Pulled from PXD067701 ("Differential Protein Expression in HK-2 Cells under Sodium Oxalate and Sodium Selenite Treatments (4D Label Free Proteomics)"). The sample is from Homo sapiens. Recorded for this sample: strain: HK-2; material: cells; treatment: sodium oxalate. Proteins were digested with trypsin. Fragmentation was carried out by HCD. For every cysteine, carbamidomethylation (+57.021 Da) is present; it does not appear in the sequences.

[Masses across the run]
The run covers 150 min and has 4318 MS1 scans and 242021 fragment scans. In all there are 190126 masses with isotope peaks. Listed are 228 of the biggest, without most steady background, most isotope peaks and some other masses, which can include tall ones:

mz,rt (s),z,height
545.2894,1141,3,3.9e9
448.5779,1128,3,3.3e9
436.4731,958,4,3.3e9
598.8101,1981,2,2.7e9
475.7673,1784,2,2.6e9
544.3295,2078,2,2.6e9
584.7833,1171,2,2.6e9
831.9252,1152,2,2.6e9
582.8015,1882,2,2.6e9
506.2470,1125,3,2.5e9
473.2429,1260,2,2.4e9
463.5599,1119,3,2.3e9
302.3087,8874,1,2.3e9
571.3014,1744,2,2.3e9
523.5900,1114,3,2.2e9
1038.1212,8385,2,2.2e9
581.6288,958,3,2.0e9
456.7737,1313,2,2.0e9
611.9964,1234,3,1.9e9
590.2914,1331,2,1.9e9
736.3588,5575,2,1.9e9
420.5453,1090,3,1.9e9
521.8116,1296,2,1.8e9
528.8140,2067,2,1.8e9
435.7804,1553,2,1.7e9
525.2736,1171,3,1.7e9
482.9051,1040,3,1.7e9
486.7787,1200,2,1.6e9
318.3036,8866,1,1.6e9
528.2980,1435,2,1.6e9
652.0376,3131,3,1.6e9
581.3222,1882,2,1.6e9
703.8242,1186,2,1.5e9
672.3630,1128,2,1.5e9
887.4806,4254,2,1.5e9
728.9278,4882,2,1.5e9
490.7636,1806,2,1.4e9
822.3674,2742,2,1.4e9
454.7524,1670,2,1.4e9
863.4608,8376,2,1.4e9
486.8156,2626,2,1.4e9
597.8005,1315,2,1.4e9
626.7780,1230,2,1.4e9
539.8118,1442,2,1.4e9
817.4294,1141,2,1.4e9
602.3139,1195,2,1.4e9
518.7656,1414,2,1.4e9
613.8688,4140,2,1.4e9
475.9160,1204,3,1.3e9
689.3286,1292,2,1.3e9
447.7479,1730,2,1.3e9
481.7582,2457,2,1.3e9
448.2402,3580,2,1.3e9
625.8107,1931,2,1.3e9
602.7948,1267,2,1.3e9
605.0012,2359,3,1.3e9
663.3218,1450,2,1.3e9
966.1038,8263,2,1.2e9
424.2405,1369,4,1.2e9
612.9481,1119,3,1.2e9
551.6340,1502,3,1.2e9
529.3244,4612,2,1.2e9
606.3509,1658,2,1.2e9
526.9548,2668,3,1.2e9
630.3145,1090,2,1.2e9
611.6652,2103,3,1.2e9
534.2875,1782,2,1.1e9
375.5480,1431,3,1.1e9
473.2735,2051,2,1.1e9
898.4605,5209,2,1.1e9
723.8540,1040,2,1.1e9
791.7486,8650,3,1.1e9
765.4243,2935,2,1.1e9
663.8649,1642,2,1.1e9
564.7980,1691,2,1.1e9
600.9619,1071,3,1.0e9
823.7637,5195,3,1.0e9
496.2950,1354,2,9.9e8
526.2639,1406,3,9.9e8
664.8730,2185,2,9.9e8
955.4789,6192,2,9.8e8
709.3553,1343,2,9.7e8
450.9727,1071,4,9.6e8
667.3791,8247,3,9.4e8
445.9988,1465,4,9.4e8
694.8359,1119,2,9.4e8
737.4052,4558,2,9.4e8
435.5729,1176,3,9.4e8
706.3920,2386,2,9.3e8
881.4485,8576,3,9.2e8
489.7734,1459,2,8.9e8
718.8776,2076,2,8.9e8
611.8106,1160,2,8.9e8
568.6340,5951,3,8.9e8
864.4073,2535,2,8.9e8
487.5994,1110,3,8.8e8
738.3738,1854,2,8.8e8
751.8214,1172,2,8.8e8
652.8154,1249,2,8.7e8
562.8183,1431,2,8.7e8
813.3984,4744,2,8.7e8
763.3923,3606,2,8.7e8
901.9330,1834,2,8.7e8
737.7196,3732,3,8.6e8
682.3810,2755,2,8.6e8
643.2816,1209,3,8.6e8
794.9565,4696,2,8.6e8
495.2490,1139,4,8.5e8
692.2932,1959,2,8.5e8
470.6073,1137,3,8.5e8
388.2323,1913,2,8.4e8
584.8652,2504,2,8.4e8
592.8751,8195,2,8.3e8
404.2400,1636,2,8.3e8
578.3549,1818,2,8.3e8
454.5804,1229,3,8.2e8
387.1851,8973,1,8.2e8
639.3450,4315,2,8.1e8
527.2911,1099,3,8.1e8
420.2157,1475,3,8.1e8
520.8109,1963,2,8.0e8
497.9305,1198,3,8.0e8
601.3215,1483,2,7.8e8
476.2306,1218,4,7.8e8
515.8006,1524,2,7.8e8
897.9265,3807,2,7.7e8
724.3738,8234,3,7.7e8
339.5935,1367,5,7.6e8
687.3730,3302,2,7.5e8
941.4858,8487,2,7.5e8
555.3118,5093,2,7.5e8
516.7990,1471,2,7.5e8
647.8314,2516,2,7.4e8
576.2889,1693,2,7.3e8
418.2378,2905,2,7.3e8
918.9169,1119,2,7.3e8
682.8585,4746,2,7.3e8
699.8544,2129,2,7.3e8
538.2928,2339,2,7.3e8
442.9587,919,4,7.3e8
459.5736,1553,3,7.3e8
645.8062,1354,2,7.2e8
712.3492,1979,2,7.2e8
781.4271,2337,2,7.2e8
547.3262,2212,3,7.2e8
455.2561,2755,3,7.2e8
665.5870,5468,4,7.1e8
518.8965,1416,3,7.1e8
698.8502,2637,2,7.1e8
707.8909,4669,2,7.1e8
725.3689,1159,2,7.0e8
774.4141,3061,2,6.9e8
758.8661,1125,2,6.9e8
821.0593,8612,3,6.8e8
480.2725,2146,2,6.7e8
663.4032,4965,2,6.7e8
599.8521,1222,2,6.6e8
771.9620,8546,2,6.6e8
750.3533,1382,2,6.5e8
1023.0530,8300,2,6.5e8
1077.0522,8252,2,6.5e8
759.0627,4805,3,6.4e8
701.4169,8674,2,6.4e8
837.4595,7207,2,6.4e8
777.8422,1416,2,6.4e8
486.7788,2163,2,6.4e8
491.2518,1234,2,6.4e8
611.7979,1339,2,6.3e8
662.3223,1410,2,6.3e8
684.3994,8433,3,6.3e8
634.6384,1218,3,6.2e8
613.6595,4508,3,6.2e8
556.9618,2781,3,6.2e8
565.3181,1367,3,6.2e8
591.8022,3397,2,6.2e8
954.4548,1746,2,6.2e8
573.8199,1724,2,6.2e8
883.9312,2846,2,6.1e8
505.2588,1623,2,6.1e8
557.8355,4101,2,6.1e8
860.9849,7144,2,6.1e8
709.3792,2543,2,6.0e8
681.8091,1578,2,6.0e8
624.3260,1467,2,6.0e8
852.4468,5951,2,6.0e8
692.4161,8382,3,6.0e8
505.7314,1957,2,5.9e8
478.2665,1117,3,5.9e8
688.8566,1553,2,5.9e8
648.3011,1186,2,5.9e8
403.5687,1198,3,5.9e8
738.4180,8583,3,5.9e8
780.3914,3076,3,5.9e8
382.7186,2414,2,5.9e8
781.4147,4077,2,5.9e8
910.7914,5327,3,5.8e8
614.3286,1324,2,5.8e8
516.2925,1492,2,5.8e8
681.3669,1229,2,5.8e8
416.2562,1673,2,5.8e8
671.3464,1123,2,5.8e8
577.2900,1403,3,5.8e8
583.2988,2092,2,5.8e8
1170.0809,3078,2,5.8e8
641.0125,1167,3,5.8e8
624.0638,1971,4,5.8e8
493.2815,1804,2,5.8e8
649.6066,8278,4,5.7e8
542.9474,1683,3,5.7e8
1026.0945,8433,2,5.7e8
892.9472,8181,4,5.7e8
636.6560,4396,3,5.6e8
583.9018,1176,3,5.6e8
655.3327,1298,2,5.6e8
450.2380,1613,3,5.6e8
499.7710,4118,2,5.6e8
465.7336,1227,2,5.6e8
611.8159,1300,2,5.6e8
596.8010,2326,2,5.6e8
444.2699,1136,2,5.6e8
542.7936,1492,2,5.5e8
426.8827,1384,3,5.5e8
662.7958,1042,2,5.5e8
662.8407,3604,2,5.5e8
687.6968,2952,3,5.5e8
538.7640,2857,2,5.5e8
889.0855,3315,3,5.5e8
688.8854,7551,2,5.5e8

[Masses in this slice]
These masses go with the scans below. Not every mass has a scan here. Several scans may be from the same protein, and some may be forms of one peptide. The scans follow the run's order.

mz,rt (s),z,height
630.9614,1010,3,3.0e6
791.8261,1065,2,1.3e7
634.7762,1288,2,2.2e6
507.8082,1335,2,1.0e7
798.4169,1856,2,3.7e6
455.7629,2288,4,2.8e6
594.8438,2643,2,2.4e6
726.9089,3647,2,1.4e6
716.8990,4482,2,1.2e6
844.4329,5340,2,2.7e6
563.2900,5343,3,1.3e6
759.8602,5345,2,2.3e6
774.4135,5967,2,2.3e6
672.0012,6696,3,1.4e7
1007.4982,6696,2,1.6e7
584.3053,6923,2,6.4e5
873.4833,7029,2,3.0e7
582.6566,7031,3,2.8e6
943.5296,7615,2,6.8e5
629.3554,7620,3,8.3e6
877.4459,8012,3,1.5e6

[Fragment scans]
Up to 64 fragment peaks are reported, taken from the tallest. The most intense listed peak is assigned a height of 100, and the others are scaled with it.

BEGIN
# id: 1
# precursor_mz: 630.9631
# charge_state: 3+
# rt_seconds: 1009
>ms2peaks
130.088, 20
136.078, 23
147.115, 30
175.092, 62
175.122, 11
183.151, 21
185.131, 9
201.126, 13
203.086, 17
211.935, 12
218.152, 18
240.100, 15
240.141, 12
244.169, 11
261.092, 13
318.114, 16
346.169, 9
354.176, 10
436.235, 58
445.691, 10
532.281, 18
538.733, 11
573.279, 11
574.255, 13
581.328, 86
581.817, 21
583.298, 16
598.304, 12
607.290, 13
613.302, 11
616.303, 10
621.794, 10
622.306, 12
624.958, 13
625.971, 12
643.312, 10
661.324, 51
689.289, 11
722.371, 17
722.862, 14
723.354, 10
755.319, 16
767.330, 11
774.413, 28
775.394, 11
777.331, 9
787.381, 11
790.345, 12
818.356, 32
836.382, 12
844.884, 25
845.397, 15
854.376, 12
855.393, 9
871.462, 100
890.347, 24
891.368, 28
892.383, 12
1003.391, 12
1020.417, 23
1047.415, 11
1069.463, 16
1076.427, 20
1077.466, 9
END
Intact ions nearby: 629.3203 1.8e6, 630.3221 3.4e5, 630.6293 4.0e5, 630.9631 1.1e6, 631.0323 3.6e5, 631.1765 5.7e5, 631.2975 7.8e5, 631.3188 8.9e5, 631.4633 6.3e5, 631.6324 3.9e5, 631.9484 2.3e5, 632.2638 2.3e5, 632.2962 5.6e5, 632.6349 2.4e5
Fragment ions:
m/z 147.115: y1 +K
m/z 218.152: y2 +A
m/z 532.281: y5 +NEA
m/z 661.324: y6 +E
m/z 774.413: y7 +I
m/z 871.462: y8 +P
m/z 436.235: y8++
m/z 622.306: y11++ +ENE
m/z 787.381: y14++ +DKS
m/z 844.884: y15++ +D
m/z 203.086: b2 +AM
m/z 318.114: b3 +D
m/z 777.331: b7
m/z 891.368: b8 +N
m/z 1020.417: b9 +E
m/z 130.088: y1-NH3
m/z 201.126: y2-NH3
m/z 643.312: y6-H2O
m/z 613.302: y11-H2O++
m/z 836.382: y15-NH3++
m/z 1003.391: b9-NH3
m/z 175.092: a2
m/z 624.958: parent-H2O+++
Candidate: AMDDKSENEPIENEAAK (99%)

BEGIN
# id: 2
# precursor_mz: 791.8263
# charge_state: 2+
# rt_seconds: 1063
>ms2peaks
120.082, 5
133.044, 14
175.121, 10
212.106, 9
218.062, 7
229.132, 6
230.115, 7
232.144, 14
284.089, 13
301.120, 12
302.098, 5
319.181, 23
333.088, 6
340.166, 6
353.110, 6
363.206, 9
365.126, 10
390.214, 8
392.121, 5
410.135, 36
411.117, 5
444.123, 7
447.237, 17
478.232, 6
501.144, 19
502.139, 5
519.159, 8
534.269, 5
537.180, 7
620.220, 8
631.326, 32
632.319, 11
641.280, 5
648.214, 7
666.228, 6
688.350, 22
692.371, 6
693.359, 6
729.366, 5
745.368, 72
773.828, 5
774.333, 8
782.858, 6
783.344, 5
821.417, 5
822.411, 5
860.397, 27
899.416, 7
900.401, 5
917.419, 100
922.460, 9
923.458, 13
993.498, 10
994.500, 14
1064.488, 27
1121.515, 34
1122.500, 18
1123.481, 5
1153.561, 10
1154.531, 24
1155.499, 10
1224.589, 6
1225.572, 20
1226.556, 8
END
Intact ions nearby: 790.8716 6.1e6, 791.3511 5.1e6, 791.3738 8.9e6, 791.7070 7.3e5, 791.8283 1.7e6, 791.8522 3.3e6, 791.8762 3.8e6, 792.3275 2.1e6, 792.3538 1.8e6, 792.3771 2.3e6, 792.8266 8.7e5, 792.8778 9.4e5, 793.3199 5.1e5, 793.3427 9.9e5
Fragment ions:
m/z 175.121: y1 +R
m/z 232.144: y2 +G
m/z 319.181: y3 +S
m/z 390.214: y4 +A
m/z 447.237: y5 +G
m/z 534.269: y6 +S
m/z 631.326: y7 +P
m/z 688.350: y8 +G
m/z 745.368: y9 +G
m/z 860.397: y10 +D
m/z 917.419: y11 +G
m/z 1064.488: y12 +F
m/z 1121.515: y13 +G
m/z 641.280: y14++ +C
m/z 519.159: b5
m/z 666.228: b6 +F
m/z 899.416: y11-H2O
m/z 900.401: y11-NH3
m/z 284.089: b3-H2O
m/z 444.123: b4-H2O
m/z 501.144: b5-H2O
m/z 648.214: b6-H2O
m/z 212.106: int GGP
m/z 218.062: int CG
m/z 333.088: int GDC
m/z 120.082: imm F
m/z 133.044: imm C(cam)
Candidate: EGDCGFGDGGPSGASGR (99%)

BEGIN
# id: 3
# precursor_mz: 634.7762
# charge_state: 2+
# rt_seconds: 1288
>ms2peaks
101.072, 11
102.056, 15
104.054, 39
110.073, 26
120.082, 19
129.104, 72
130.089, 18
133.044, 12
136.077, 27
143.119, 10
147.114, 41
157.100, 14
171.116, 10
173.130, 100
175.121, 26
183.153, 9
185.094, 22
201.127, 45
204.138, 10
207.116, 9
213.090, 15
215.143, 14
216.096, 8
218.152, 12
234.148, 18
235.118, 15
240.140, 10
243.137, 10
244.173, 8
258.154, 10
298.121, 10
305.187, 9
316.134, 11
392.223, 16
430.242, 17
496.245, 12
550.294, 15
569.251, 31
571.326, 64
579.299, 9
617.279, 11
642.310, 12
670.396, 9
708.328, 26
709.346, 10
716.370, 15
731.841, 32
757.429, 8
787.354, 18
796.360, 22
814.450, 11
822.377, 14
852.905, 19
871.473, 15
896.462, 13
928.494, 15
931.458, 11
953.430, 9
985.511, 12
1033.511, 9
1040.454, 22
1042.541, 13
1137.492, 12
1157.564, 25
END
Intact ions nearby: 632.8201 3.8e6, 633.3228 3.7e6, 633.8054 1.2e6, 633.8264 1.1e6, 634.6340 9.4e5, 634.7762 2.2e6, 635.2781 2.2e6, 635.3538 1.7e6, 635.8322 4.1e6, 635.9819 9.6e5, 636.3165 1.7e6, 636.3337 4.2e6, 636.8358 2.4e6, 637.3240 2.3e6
Fragment ions:
m/z 147.114: y1 +K
m/z 496.245: y4 +GYE
m/z 708.328: y6 +PD
m/z 822.377: y7 +N
m/z 953.430: y8 +M
m/z 1040.454: y9 +S
m/z 1137.492: y10 +P
m/z 569.251: y10++
m/z 316.134: b3 +MPS
m/z 129.104: y1-H2O
m/z 130.089: y1-NH3
m/z 298.121: b3-H2O
m/z 102.056: imm E
m/z 104.054: imm M
m/z 136.077: imm Y
Candidate: MPSMNPDGYEK (99%)

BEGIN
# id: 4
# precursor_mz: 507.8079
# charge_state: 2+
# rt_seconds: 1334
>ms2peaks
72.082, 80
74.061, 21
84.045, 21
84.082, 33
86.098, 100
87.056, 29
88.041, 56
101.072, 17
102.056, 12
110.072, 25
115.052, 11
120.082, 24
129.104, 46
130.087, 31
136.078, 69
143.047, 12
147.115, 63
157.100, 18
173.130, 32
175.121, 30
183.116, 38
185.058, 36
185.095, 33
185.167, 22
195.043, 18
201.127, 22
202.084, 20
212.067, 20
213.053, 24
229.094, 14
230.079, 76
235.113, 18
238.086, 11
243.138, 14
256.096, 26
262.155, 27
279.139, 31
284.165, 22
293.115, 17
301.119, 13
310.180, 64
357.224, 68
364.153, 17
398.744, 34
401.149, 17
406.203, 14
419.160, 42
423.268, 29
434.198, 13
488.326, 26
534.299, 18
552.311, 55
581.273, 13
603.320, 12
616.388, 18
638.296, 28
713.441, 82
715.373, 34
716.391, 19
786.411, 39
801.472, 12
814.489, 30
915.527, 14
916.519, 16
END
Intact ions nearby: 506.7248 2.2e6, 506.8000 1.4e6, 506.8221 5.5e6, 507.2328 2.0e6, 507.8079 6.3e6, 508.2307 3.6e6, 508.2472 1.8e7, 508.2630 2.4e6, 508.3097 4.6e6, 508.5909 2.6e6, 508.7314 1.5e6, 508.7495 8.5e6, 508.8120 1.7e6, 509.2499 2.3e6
Fragment ions:
m/z 175.121: y1 +R
m/z 488.326: y4 +TVL
m/z 616.388: y5 +Q
m/z 713.441: y6 +P
m/z 357.224: y6++
m/z 814.489: y7 +T
m/z 201.127: b2 +VT
m/z 398.744: y7-H2O++
m/z 183.116: b2-H2O
m/z 284.165: b3-H2O
m/z 173.130: a2
m/z 72.082: imm V
m/z 74.061: imm T
m/z 84.045: imm Q-NH3
m/z 86.098: imm L/I
m/z 101.072: imm Q
Candidate: VTTPQTVLR (99%)

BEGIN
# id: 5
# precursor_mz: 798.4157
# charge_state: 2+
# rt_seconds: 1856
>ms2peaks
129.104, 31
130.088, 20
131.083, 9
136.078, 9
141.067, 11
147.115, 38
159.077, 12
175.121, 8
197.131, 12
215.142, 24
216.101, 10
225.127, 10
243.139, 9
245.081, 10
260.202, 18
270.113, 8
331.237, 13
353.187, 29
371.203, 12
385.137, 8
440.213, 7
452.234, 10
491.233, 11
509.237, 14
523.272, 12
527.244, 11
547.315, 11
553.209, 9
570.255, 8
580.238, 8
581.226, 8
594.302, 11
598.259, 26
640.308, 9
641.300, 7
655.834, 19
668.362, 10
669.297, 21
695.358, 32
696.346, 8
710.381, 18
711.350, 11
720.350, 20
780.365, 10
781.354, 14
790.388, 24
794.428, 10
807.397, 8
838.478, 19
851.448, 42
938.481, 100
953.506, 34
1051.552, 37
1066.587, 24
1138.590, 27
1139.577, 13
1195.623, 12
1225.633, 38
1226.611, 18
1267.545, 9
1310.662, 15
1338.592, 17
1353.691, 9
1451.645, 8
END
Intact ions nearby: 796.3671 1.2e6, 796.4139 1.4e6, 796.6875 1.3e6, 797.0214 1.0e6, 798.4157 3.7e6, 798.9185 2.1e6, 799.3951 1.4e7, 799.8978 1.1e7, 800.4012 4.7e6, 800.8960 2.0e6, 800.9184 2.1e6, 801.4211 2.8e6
Fragment ions:
m/z 175.121: y1 +R
m/z 452.234: y3 +YN
m/z 523.272: y4 +A
m/z 594.302: y5 +A
m/z 695.358: y6 +T
m/z 794.428: y7 +V
m/z 851.448: y8 +G
m/z 938.481: y9 +S
m/z 1051.552: y10 +I
m/z 1138.590: y11 +S
m/z 1225.633: y12 +S
m/z 1353.691: y13 +Q
m/z 243.139: b2 +EI
m/z 371.203: b3 +Q
m/z 225.127: b2-H2O
m/z 353.187: b3-H2O
m/z 440.213: b4-H2O
m/z 527.244: b5-H2O
m/z 215.142: a2
m/z 136.078: imm Y
Candidate: EIQSSISGVTAAYNR (99%)

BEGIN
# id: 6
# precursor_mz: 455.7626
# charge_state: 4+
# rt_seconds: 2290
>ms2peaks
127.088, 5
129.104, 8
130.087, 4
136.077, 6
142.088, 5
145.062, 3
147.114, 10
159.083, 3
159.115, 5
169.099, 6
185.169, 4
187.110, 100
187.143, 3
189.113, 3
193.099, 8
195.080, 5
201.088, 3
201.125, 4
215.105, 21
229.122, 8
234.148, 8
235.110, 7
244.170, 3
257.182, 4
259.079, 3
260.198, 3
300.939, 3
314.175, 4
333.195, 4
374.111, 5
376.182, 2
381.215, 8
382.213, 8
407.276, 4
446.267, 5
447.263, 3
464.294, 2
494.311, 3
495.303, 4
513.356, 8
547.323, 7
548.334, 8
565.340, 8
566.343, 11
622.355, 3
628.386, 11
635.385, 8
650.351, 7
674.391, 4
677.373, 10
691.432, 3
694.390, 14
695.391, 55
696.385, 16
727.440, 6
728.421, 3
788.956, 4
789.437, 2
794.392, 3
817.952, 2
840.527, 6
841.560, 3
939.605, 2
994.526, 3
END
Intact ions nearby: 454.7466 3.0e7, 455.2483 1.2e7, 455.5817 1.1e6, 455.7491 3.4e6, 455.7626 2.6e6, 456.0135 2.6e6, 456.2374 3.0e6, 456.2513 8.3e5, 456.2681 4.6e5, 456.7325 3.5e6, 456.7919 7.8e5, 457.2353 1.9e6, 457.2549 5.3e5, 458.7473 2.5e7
Fragment ions:
m/z 147.114: y1 +K
m/z 244.170: y2 +P
m/z 513.356: y4 +LR
m/z 257.182: y4++
m/z 628.386: y5 +D
m/z 840.527: y7 +LV
m/z 939.605: y8 +V
m/z 788.956: y14++
m/z 187.110: b2 +VS
m/z 129.104: y1-H2O
m/z 130.087: y1-NH3
m/z 169.099: b2-H2O
m/z 159.115: a2
Candidate: VSGGTDNHLVLVDLRPK (99%)

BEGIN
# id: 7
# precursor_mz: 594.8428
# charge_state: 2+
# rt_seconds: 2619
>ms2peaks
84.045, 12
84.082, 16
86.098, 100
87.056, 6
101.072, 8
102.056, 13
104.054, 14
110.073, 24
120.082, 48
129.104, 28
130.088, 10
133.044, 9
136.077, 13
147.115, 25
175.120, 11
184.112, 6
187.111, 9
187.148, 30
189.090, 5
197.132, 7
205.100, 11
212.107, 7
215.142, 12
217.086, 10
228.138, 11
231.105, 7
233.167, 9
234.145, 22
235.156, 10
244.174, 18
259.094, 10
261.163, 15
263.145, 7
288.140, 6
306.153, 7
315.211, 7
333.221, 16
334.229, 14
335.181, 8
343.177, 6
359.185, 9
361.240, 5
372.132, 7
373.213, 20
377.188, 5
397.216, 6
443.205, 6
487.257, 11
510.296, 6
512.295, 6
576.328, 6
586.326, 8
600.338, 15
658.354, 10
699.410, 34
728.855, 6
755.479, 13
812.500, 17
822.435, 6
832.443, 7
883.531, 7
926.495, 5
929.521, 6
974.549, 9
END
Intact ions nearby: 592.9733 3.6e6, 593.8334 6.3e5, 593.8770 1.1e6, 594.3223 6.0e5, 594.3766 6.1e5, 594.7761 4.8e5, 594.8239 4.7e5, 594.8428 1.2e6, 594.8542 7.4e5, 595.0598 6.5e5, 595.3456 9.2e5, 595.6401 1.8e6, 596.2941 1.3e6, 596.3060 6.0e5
Fragment ions:
m/z 147.115: y1 +K
m/z 373.213: y3 +PE
m/z 487.257: y4 +N
m/z 600.338: y5 +I
m/z 699.410: y6 +V
m/z 812.500: y7 +I
m/z 883.531: y8 +A
m/z 205.100: b2 +FG
m/z 306.153: b3 +T
m/z 377.188: b4 +A
m/z 129.104: y1-H2O
m/z 130.088: y1-NH3
m/z 512.295: y10-H2O++
m/z 288.140: b3-H2O
m/z 586.326: parent-NH3++
m/z 84.045: imm E-H2O
m/z 84.082: imm K-NH3
m/z 86.098: imm L/I
m/z 87.056: imm N
m/z 102.056: imm E
m/z 120.082: imm F
Candidate: FGTAIVINPEK (99%)

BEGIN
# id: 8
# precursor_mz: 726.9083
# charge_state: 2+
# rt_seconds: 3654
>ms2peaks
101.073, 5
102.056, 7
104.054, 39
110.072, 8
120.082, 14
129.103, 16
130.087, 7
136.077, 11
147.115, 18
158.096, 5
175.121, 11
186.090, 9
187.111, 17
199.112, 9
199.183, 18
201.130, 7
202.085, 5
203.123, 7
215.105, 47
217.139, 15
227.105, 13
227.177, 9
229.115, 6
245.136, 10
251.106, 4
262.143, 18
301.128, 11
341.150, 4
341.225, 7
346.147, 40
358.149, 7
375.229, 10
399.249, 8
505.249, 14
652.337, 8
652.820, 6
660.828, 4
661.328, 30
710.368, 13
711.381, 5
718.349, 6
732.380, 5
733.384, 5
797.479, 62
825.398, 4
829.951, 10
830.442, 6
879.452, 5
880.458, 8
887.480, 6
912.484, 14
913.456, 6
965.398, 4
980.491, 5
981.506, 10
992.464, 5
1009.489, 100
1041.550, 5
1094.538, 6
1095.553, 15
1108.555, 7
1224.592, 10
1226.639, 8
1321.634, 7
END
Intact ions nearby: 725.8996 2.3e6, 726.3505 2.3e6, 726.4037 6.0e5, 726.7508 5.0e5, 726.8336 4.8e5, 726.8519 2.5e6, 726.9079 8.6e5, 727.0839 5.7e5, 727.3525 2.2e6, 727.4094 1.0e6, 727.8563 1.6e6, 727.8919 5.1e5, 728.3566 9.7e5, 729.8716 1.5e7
Fragment ions:
m/z 175.121: y1 +R
m/z 797.479: y7
m/z 399.249: y7++
m/z 1041.550: y9 +ED
m/z 1226.639: y11 +NA
m/z 227.177: b2 +LI
m/z 341.225: b3 +N
m/z 158.096: y1-NH3
m/z 1095.553: y10-NH3
m/z 199.183: a2
m/z 102.056: imm E
m/z 104.054: imm M
Candidate: LINAEDPPMVVVR (99%)

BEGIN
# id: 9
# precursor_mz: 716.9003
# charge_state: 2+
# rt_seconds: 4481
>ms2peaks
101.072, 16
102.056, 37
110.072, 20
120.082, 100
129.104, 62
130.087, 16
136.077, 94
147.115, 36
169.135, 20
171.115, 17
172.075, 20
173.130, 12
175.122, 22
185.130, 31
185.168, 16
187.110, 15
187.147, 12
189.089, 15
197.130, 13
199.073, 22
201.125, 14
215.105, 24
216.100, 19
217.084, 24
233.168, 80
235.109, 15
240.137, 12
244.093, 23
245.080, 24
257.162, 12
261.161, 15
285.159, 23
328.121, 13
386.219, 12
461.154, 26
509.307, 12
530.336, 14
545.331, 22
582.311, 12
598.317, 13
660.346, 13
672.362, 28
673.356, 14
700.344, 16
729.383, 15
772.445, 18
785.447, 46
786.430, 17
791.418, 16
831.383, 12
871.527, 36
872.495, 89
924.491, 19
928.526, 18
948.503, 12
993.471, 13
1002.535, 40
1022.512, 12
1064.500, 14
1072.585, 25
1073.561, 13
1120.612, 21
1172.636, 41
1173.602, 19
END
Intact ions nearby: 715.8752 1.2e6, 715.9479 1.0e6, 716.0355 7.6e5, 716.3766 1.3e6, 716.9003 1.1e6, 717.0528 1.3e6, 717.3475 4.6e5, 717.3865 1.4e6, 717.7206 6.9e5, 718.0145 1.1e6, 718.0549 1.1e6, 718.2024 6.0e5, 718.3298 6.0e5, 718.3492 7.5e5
Fragment ions:
m/z 147.115: y1 +K
m/z 545.331: y5
m/z 772.445: y7 +NI
m/z 871.527: y8 +V
m/z 1172.636: y11 +DEG
m/z 261.161: b2 +FI
m/z 129.104: y1-H2O
m/z 130.087: y1-NH3
m/z 233.168: a2
m/z 285.159: int NIG
m/z 102.056: imm E
m/z 120.082: imm F
Candidate: FIDEGVNIGLEVK (50%); or anything else (50%)

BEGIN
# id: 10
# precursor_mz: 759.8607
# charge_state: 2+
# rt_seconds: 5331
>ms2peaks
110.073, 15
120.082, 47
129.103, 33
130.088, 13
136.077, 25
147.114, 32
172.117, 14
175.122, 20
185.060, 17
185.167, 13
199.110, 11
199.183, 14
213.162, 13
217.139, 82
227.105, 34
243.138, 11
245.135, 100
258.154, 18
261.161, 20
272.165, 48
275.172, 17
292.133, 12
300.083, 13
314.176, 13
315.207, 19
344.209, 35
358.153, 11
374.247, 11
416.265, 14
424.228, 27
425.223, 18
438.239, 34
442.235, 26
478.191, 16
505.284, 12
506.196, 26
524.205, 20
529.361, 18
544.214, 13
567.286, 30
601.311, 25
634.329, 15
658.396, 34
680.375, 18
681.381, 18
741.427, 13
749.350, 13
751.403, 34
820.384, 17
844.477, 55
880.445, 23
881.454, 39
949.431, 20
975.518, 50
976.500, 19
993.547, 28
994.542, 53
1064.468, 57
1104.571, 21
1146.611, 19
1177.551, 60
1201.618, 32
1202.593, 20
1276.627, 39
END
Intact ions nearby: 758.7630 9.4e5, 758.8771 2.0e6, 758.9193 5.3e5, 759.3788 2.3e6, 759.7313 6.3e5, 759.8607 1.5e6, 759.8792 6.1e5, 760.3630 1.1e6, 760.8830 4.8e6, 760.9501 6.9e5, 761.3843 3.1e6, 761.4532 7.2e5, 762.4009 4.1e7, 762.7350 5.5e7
Fragment ions:
m/z 175.122: y1 +R
m/z 416.265: y3 +LQ
m/z 658.396: y5 +EL
m/z 844.477: y6 +W
m/z 975.518: y7 +M
m/z 1104.571: y8 +E
m/z 1201.618: y9 +P
m/z 601.311: y9++
m/z 185.060: b2-H2O
m/z 300.083: b3-H2O
Candidate: DSDPEMWELLQR (99%)

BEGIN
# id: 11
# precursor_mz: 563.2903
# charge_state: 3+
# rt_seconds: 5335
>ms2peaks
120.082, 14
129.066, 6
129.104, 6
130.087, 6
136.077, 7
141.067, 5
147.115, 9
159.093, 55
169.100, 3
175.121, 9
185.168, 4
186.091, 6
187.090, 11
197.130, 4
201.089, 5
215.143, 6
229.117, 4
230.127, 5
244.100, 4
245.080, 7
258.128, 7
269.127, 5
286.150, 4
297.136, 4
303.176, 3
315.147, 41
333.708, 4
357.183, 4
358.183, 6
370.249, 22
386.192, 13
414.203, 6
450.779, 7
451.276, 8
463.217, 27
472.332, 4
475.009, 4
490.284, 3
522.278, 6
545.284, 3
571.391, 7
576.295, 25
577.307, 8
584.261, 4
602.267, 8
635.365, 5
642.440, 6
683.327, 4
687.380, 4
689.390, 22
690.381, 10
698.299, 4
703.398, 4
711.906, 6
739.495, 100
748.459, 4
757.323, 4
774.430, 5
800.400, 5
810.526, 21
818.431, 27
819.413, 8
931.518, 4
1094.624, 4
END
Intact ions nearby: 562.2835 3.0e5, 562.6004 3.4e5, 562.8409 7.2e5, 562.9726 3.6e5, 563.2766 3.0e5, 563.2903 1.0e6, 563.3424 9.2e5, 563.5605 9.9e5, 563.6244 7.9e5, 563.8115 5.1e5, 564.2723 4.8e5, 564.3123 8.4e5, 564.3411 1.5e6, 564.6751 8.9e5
Fragment ions:
m/z 175.121: y1 +R
m/z 303.176: y2 +Q
m/z 463.217: y3 +C
m/z 576.295: y4 +L
m/z 689.390: y5 +L
m/z 818.431: y6 +E
m/z 931.518: y7 +I
m/z 687.380: y11++
m/z 186.091: b3 +GGA
m/z 414.203: b5 +EV
m/z 286.150: y2-NH3
m/z 800.400: y6-H2O
m/z 522.278: y8-NH3++
m/z 357.183: int GAEV
Candidate: GGAEVVDEIELLCQR (99%)

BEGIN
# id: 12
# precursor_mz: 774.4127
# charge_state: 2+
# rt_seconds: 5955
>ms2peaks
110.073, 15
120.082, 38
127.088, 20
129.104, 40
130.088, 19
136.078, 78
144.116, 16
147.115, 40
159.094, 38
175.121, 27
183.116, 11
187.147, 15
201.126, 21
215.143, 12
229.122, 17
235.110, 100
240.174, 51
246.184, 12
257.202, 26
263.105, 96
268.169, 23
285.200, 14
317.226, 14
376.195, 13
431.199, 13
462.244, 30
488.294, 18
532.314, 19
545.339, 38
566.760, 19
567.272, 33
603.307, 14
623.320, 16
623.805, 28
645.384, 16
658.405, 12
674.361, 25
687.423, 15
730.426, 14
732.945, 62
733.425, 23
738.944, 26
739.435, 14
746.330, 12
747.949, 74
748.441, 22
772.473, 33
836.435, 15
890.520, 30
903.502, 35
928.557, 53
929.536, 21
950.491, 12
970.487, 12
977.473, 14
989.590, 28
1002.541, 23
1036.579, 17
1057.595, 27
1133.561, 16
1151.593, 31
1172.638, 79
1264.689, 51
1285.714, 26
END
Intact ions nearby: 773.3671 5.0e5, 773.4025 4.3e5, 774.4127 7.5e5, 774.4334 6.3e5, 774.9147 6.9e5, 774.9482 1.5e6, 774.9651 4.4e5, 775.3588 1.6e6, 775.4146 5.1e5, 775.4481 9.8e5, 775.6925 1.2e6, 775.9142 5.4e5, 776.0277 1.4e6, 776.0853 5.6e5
Fragment ions:
m/z 147.115: y1 +K
m/z 246.184: y2 +V
m/z 545.339: y5 +GLE
m/z 658.405: y6 +I
m/z 772.473: y7 +N
m/z 928.557: y9 +GV
m/z 1057.595: y10 +E
m/z 1172.638: y11 +D
m/z 1285.714: y12 +I
m/z 263.105: b2 +DF
m/z 376.195: b3 +I
m/z 129.104: y1-H2O
m/z 130.088: y1-NH3
m/z 235.110: a2
m/z 120.082: imm F
Candidate: DFIDEGVNIGLEVK (99%)

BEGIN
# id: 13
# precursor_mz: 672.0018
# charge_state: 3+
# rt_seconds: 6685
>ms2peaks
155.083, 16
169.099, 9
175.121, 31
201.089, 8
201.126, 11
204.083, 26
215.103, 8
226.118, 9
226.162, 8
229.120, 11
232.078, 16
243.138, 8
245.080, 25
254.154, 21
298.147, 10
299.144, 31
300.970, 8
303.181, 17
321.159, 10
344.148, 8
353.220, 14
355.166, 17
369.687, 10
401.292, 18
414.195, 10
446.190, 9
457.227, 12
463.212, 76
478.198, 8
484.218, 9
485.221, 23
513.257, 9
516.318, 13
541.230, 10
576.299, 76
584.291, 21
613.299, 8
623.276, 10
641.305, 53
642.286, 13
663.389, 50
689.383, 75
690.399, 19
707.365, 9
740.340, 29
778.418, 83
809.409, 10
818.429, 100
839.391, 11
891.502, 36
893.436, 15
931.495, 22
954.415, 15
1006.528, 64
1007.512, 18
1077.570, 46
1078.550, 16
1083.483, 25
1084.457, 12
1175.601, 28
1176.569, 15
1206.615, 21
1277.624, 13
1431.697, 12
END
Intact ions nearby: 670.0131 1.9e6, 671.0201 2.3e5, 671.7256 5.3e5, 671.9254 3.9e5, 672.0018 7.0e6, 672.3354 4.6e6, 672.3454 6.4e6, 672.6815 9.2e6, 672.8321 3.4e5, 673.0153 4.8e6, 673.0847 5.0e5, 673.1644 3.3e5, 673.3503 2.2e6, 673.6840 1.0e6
Relative to scan 11, the neutral mass is about 326.13 Da heavier. Recurring here: that scan's y1, y2, y3, y4, y5 and y6. Moved by the same mass: scan 11's b5 to 740.340 (b7 here).
Fragment ions:
m/z 175.121: y1 +R
m/z 303.181: y2 +Q
m/z 463.212: y3 +C
m/z 576.299: y4 +L
m/z 689.383: y5 +L
m/z 818.429: y6 +E
m/z 931.495: y7 +I
m/z 1175.601: y9 +DE
m/z 740.340: b7
m/z 839.391: b8 +V
m/z 954.415: b9 +D
m/z 1083.483: b10 +E
m/z 446.190: y3-NH3
m/z 299.144: a2
m/z 344.148: int VDE
Candidate: YYGGAEVVDEIELLCQR (99%)
Likely co-fragmented peptide: CAPGVVGPAEADIDFDIIR [z=3] - b2 232.078, y3 401.292, b5 485.221, y4 516.318, b6 584.291, y5 663.389, y6 778.418, b9 809.409, y7 891.502, y8 1006.528, y9 1077.570, y10 1206.615

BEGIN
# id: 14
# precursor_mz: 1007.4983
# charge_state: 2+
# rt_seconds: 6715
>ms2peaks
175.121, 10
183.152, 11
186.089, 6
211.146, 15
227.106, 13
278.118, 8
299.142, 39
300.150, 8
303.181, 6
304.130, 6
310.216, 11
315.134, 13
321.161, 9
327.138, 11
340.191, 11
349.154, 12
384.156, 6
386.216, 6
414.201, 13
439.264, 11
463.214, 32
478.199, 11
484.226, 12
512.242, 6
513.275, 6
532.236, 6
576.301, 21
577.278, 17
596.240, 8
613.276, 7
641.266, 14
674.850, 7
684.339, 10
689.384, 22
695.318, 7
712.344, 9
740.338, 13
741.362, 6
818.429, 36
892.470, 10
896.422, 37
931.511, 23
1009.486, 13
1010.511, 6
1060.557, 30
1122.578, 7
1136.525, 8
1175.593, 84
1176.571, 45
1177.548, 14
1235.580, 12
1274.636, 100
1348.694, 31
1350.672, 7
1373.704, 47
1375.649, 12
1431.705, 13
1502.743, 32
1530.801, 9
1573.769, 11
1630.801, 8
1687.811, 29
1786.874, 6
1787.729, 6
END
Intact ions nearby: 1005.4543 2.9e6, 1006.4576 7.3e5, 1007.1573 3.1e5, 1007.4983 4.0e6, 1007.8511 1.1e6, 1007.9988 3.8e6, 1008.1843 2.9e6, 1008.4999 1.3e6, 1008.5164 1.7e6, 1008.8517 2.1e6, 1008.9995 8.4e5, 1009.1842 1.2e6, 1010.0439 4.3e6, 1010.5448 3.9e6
Same neutral mass as scan 13, in a different charge state and at about the same time. Shared peaks include that scan's y1, y2, y3, y4, y5, y6, y7 and y9.
Fragment ions:
m/z 175.121: y1 +R
m/z 303.181: y2 +Q
m/z 463.214: y3 +C
m/z 576.301: y4 +L
m/z 689.384: y5 +L
m/z 818.429: y6 +E
m/z 931.511: y7 +I
m/z 1060.557: y8 +E
m/z 1175.593: y9 +D
m/z 1274.636: y10 +V
m/z 1373.704: y11 +V
m/z 1502.743: y12 +E
m/z 1573.769: y13 +A
m/z 1630.801: y14 +G
m/z 1687.811: y15 +G
m/z 327.138: b2 +YY
m/z 384.156: b3 +G
m/z 641.266: b6 +GAE
m/z 740.338: b7 +V
m/z 299.142: a2
m/z 186.089: int GGA
m/z 278.118: int YGG
m/z 315.134: int GGAE
m/z 349.154: int YGGA
Candidate: YYGGAEVVDEIELLCQR (99%)

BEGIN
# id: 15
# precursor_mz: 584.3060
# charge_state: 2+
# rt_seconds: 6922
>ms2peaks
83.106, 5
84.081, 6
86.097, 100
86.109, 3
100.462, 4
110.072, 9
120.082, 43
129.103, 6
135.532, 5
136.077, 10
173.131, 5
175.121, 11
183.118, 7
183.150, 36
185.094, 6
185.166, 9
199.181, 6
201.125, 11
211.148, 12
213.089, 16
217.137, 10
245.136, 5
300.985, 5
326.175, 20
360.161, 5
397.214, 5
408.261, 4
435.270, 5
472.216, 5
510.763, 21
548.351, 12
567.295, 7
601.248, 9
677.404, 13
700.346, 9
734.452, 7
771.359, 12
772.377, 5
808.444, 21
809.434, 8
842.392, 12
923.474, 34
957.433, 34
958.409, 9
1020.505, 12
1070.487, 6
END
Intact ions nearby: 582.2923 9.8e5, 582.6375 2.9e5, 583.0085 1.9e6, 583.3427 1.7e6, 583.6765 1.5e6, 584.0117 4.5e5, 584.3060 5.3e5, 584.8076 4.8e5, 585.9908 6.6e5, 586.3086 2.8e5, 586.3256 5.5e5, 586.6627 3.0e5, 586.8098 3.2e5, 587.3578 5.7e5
Fragment ions:
m/z 175.121: y1 +R
m/z 435.270: y3 +FL
m/z 548.351: y4 +I
m/z 677.404: y5 +E
m/z 808.444: y6 +M
m/z 923.474: y7 +D
m/z 1020.505: y8 +P
m/z 510.763: y8++
m/z 360.161: b3 +FPD
m/z 217.137: a2
m/z 185.094: int PD-CO
m/z 213.089: int PD
m/z 86.097: imm L/I
m/z 120.082: imm F
Candidate: FPDMEIFLR (99%)

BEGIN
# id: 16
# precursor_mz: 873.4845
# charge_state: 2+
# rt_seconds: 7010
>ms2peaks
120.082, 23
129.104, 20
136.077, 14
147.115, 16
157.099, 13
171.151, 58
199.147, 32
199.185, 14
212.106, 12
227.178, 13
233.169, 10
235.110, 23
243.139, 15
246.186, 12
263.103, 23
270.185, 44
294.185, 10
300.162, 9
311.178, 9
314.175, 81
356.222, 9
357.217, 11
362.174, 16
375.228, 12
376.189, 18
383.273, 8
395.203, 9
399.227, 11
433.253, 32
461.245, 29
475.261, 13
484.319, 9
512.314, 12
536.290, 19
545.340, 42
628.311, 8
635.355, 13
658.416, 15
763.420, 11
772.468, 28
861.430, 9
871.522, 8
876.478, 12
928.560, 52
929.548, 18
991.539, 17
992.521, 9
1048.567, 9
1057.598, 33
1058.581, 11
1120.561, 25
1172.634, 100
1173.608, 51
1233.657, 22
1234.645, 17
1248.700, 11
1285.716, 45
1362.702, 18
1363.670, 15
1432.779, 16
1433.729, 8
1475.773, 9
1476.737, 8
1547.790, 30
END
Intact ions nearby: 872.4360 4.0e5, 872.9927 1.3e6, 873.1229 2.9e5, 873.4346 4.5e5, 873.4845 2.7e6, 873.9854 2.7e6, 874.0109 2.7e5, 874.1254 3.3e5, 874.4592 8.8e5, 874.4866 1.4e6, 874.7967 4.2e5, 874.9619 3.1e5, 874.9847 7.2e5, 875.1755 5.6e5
Against scan 12, this peptide measures about 198.14 Da heavier. The peaks in common include that scan's y2, y5, y6, y7, y9, y10, y11 and y12. Shifted by that mass: scan 12's b2 to 461.245 (b4 here).
Fragment ions:
m/z 147.115: y1 +K
m/z 246.186: y2 +V
m/z 375.228: y3 +E
m/z 545.340: y5 +GL
m/z 658.416: y6 +I
m/z 772.468: y7 +N
m/z 871.522: y8 +V
m/z 928.560: y9 +G
m/z 1057.598: y10 +E
m/z 1172.634: y11 +D
m/z 1285.716: y12 +I
m/z 1432.779: y13 +F
m/z 1547.790: y14 +D
m/z 199.147: b2 +VV
m/z 314.175: b3 +D
m/z 461.245: b4 +F
m/z 129.104: y1-H2O
m/z 357.217: y3-H2O
m/z 171.151: a2
m/z 433.253: a4
m/z 157.099: int GV
m/z 235.110: int DF-CO
m/z 243.139: int LE
m/z 263.103: int DF
m/z 300.162: int GLE
m/z 362.174: int VDF
m/z 376.189: int DFI
m/z 399.227: int GLEV
m/z 475.261: int VDFI
m/z 120.082: imm F
Candidate: VVDFIDEGVNIGLEVK (99%)

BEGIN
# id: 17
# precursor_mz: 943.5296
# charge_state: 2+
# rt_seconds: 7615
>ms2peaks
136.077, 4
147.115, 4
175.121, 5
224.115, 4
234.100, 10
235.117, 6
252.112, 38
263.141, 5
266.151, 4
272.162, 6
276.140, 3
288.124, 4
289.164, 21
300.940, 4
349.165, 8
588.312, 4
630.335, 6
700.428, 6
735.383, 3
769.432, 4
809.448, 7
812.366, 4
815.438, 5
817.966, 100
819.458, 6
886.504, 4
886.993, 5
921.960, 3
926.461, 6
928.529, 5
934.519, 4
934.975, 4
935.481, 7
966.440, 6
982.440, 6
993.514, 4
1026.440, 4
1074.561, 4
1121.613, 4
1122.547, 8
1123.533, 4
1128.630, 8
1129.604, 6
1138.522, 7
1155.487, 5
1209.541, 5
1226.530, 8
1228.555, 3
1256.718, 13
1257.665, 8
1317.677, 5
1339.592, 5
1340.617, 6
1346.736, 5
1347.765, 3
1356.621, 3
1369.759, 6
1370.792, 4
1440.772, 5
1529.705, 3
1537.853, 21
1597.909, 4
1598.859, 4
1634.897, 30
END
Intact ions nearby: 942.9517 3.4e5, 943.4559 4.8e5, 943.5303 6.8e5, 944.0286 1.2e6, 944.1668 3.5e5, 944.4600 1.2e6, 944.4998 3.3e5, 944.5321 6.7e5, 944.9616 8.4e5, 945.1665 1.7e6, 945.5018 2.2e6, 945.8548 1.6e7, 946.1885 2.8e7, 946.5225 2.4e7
Fragment ions:
m/z 175.121: y1 +R
m/z 289.164: y2 +N
m/z 588.312: y5 +LAD
m/z 815.438: y7 +NL
m/z 928.529: y8 +I
m/z 1128.630: y10 +SL
m/z 1256.718: y11 +Q
m/z 1369.759: y12 +I
m/z 1537.853: y14 +PA
m/z 769.432: y14++
m/z 1634.897: y15 +P
m/z 817.966: y15++
m/z 886.504: y16++ +H
m/z 252.112: b3 +GGH
m/z 349.165: b4 +P
m/z 630.335: b7 +PAI
m/z 809.448: y15-NH3++
m/z 234.100: b3-H2O
m/z 224.115: a3
m/z 934.519: parent-H2O++
m/z 266.151: int PPA
Candidate: GGHPPAIQSLINLLADNR (99%)

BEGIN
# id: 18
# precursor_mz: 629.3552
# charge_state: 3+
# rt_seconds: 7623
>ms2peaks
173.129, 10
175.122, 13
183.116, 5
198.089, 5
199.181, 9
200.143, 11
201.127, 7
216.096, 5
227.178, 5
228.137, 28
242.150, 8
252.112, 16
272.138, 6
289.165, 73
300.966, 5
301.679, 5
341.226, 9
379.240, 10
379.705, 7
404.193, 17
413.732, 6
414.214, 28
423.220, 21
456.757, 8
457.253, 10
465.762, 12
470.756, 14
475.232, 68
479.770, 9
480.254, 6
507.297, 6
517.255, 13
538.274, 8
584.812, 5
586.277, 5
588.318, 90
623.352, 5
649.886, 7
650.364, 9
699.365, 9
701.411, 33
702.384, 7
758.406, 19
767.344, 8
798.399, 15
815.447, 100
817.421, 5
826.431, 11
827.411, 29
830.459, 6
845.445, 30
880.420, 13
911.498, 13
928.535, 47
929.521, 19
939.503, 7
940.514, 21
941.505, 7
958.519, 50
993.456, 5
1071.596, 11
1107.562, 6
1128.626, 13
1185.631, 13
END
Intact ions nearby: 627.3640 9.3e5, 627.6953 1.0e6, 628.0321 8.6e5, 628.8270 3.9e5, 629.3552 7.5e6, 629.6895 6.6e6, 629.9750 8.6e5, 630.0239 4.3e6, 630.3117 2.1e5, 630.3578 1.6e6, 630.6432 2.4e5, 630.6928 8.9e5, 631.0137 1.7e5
Same neutral mass as scan 17, at another charge and at about the same time. The peaks in common include that scan's b3, y1, y2, y5, y7 and y8.
Fragment ions:
m/z 175.122: y1 +R
m/z 289.165: y2 +N
m/z 404.193: y3 +D
m/z 475.232: y4 +A
m/z 588.318: y5 +L
m/z 701.411: y6 +L
m/z 815.447: y7 +N
m/z 928.535: y8 +I
m/z 252.112: b3 +GGH
m/z 517.255: b6 +PPA
m/z 758.406: b8 +IQ
m/z 379.705: b8++
m/z 845.445: b9 +S
m/z 423.220: b9++
m/z 958.519: b10 +L
m/z 479.770: b10++
m/z 1071.596: b11 +I
m/z 1185.631: b12 +N
m/z 272.138: y2-NH3
m/z 911.498: y8-NH3
m/z 827.411: b9-H2O
m/z 414.214: b9-H2O++
m/z 940.514: b10-H2O
m/z 941.505: b10-NH3
m/z 470.756: b10-H2O++
m/z 584.812: b12-NH3++
m/z 623.352: parent-H2O+++
m/z 173.129: int SL-CO
m/z 183.116: int SL-H2O
m/z 199.181: int LI-CO
m/z 200.143: int IN-CO
m/z 201.127: int SL
m/z 227.178: int LI
m/z 228.137: int IN
m/z 379.240: int PPAI
m/z 507.297: int PPAIQ
Candidate: GGHPPAIQSLINLLADNR (99%)

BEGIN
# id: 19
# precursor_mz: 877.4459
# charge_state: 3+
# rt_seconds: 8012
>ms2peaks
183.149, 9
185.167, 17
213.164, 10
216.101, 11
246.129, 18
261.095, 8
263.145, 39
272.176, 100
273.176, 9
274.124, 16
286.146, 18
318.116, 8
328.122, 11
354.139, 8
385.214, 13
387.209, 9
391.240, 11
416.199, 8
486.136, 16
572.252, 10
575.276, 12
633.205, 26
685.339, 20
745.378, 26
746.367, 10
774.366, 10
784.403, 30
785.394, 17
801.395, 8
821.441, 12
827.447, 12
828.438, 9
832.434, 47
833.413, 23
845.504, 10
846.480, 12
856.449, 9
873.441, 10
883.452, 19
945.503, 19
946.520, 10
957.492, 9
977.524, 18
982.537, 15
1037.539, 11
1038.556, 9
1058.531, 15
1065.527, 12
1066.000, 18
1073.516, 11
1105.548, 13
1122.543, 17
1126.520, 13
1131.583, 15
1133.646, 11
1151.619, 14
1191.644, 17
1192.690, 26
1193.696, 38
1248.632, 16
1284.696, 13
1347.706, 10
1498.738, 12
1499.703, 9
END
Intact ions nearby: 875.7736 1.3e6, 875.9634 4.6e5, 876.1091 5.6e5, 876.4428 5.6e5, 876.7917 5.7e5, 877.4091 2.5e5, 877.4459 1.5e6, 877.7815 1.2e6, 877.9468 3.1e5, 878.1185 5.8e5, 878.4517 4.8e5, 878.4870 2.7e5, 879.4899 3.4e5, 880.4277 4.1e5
Fragment ions:
m/z 272.176: y2 +PR
m/z 575.276: y5 +TSD
m/z 745.378: y7 +GL
m/z 945.503: y9 +LS
m/z 1131.583: y10 +W
m/z 354.139: b3 +SHE
m/z 572.252: b5 +FA
m/z 685.339: b6 +L
m/z 784.403: b7 +V
m/z 883.452: b8 +V
m/z 982.537: b9 +V
m/z 1498.738: b14
Candidate: SHEFALVVVNDDTAWLSGLTSDPR at M+1 (45%); or SHEFALVVVN(deam)DDTAWLSGLTSDPR (40%); or anything else (15%)
The extra dalton could be deamidation or an isotope peak.

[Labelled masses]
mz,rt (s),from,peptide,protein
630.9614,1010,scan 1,AMDDKSENEPIENEAAK,SUCLG2
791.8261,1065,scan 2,EGDCGFGDGGPSGASGR,CPD
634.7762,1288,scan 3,MPSMNPDGYEK,CPD
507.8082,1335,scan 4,VTTPQTVLR,MRPL21
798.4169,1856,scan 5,EIQSSISGVTAAYNR,IQGAP1
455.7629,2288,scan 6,VSGGTDNHLVLVDLRPK,SHMT2
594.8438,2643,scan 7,FGTAIVINPEK,CUL4A
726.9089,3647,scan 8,LINAEDPPMVVVR,IQGAP1
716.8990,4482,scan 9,FIDEGVNIGLEVK (only a guess),"SHMT2, if the peptide is right"
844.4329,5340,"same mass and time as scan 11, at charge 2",GGAEVVDEIELLCQR,SHMT2
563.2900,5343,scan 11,GGAEVVDEIELLCQR,SHMT2
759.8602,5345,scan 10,DSDPEMWELLQR,SHMT2
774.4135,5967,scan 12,DFIDEGVNIGLEVK,SHMT2
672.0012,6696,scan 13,YYGGAEVVDEIELLCQR,SHMT2
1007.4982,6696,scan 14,YYGGAEVVDEIELLCQR,SHMT2
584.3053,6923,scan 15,FPDMEIFLR,CPD
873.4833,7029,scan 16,VVDFIDEGVNIGLEVK,SHMT2
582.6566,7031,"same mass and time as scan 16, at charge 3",VVDFIDEGVNIGLEVK,SHMT2
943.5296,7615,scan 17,GGHPPAIQSLINLLADNR,NCOA5
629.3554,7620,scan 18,GGHPPAIQSLINLLADNR,NCOA5
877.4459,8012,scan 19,SHEFALVVVNDDTAWLSGLTSDPR at M+1 (uncertain),BABAM1

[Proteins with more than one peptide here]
- Scans 2, 3 and 15: 3 peptides of Carboxypeptidase D (CPD, O75976). These scans cover residues 192-208, 506-514 and 603-613 of its 1380 residues.
- Scans 5 and 8: 2 peptides of Ras GTPase-activating-like protein IQGAP1 (IQGAP1, P46940). These scans cover residues 724-738 and 858-870 of its 1657 residues.
- Scans 6, 10, 11, 12, 13, 14 and 16: 6 peptides of Serine hydroxymethyltransferase, mitochondrial (SHMT2, P34897). These scans cover residues 51-62, 105-121, 373-389 and 444-459 of its 504 residues. Scan 9 may belong here too.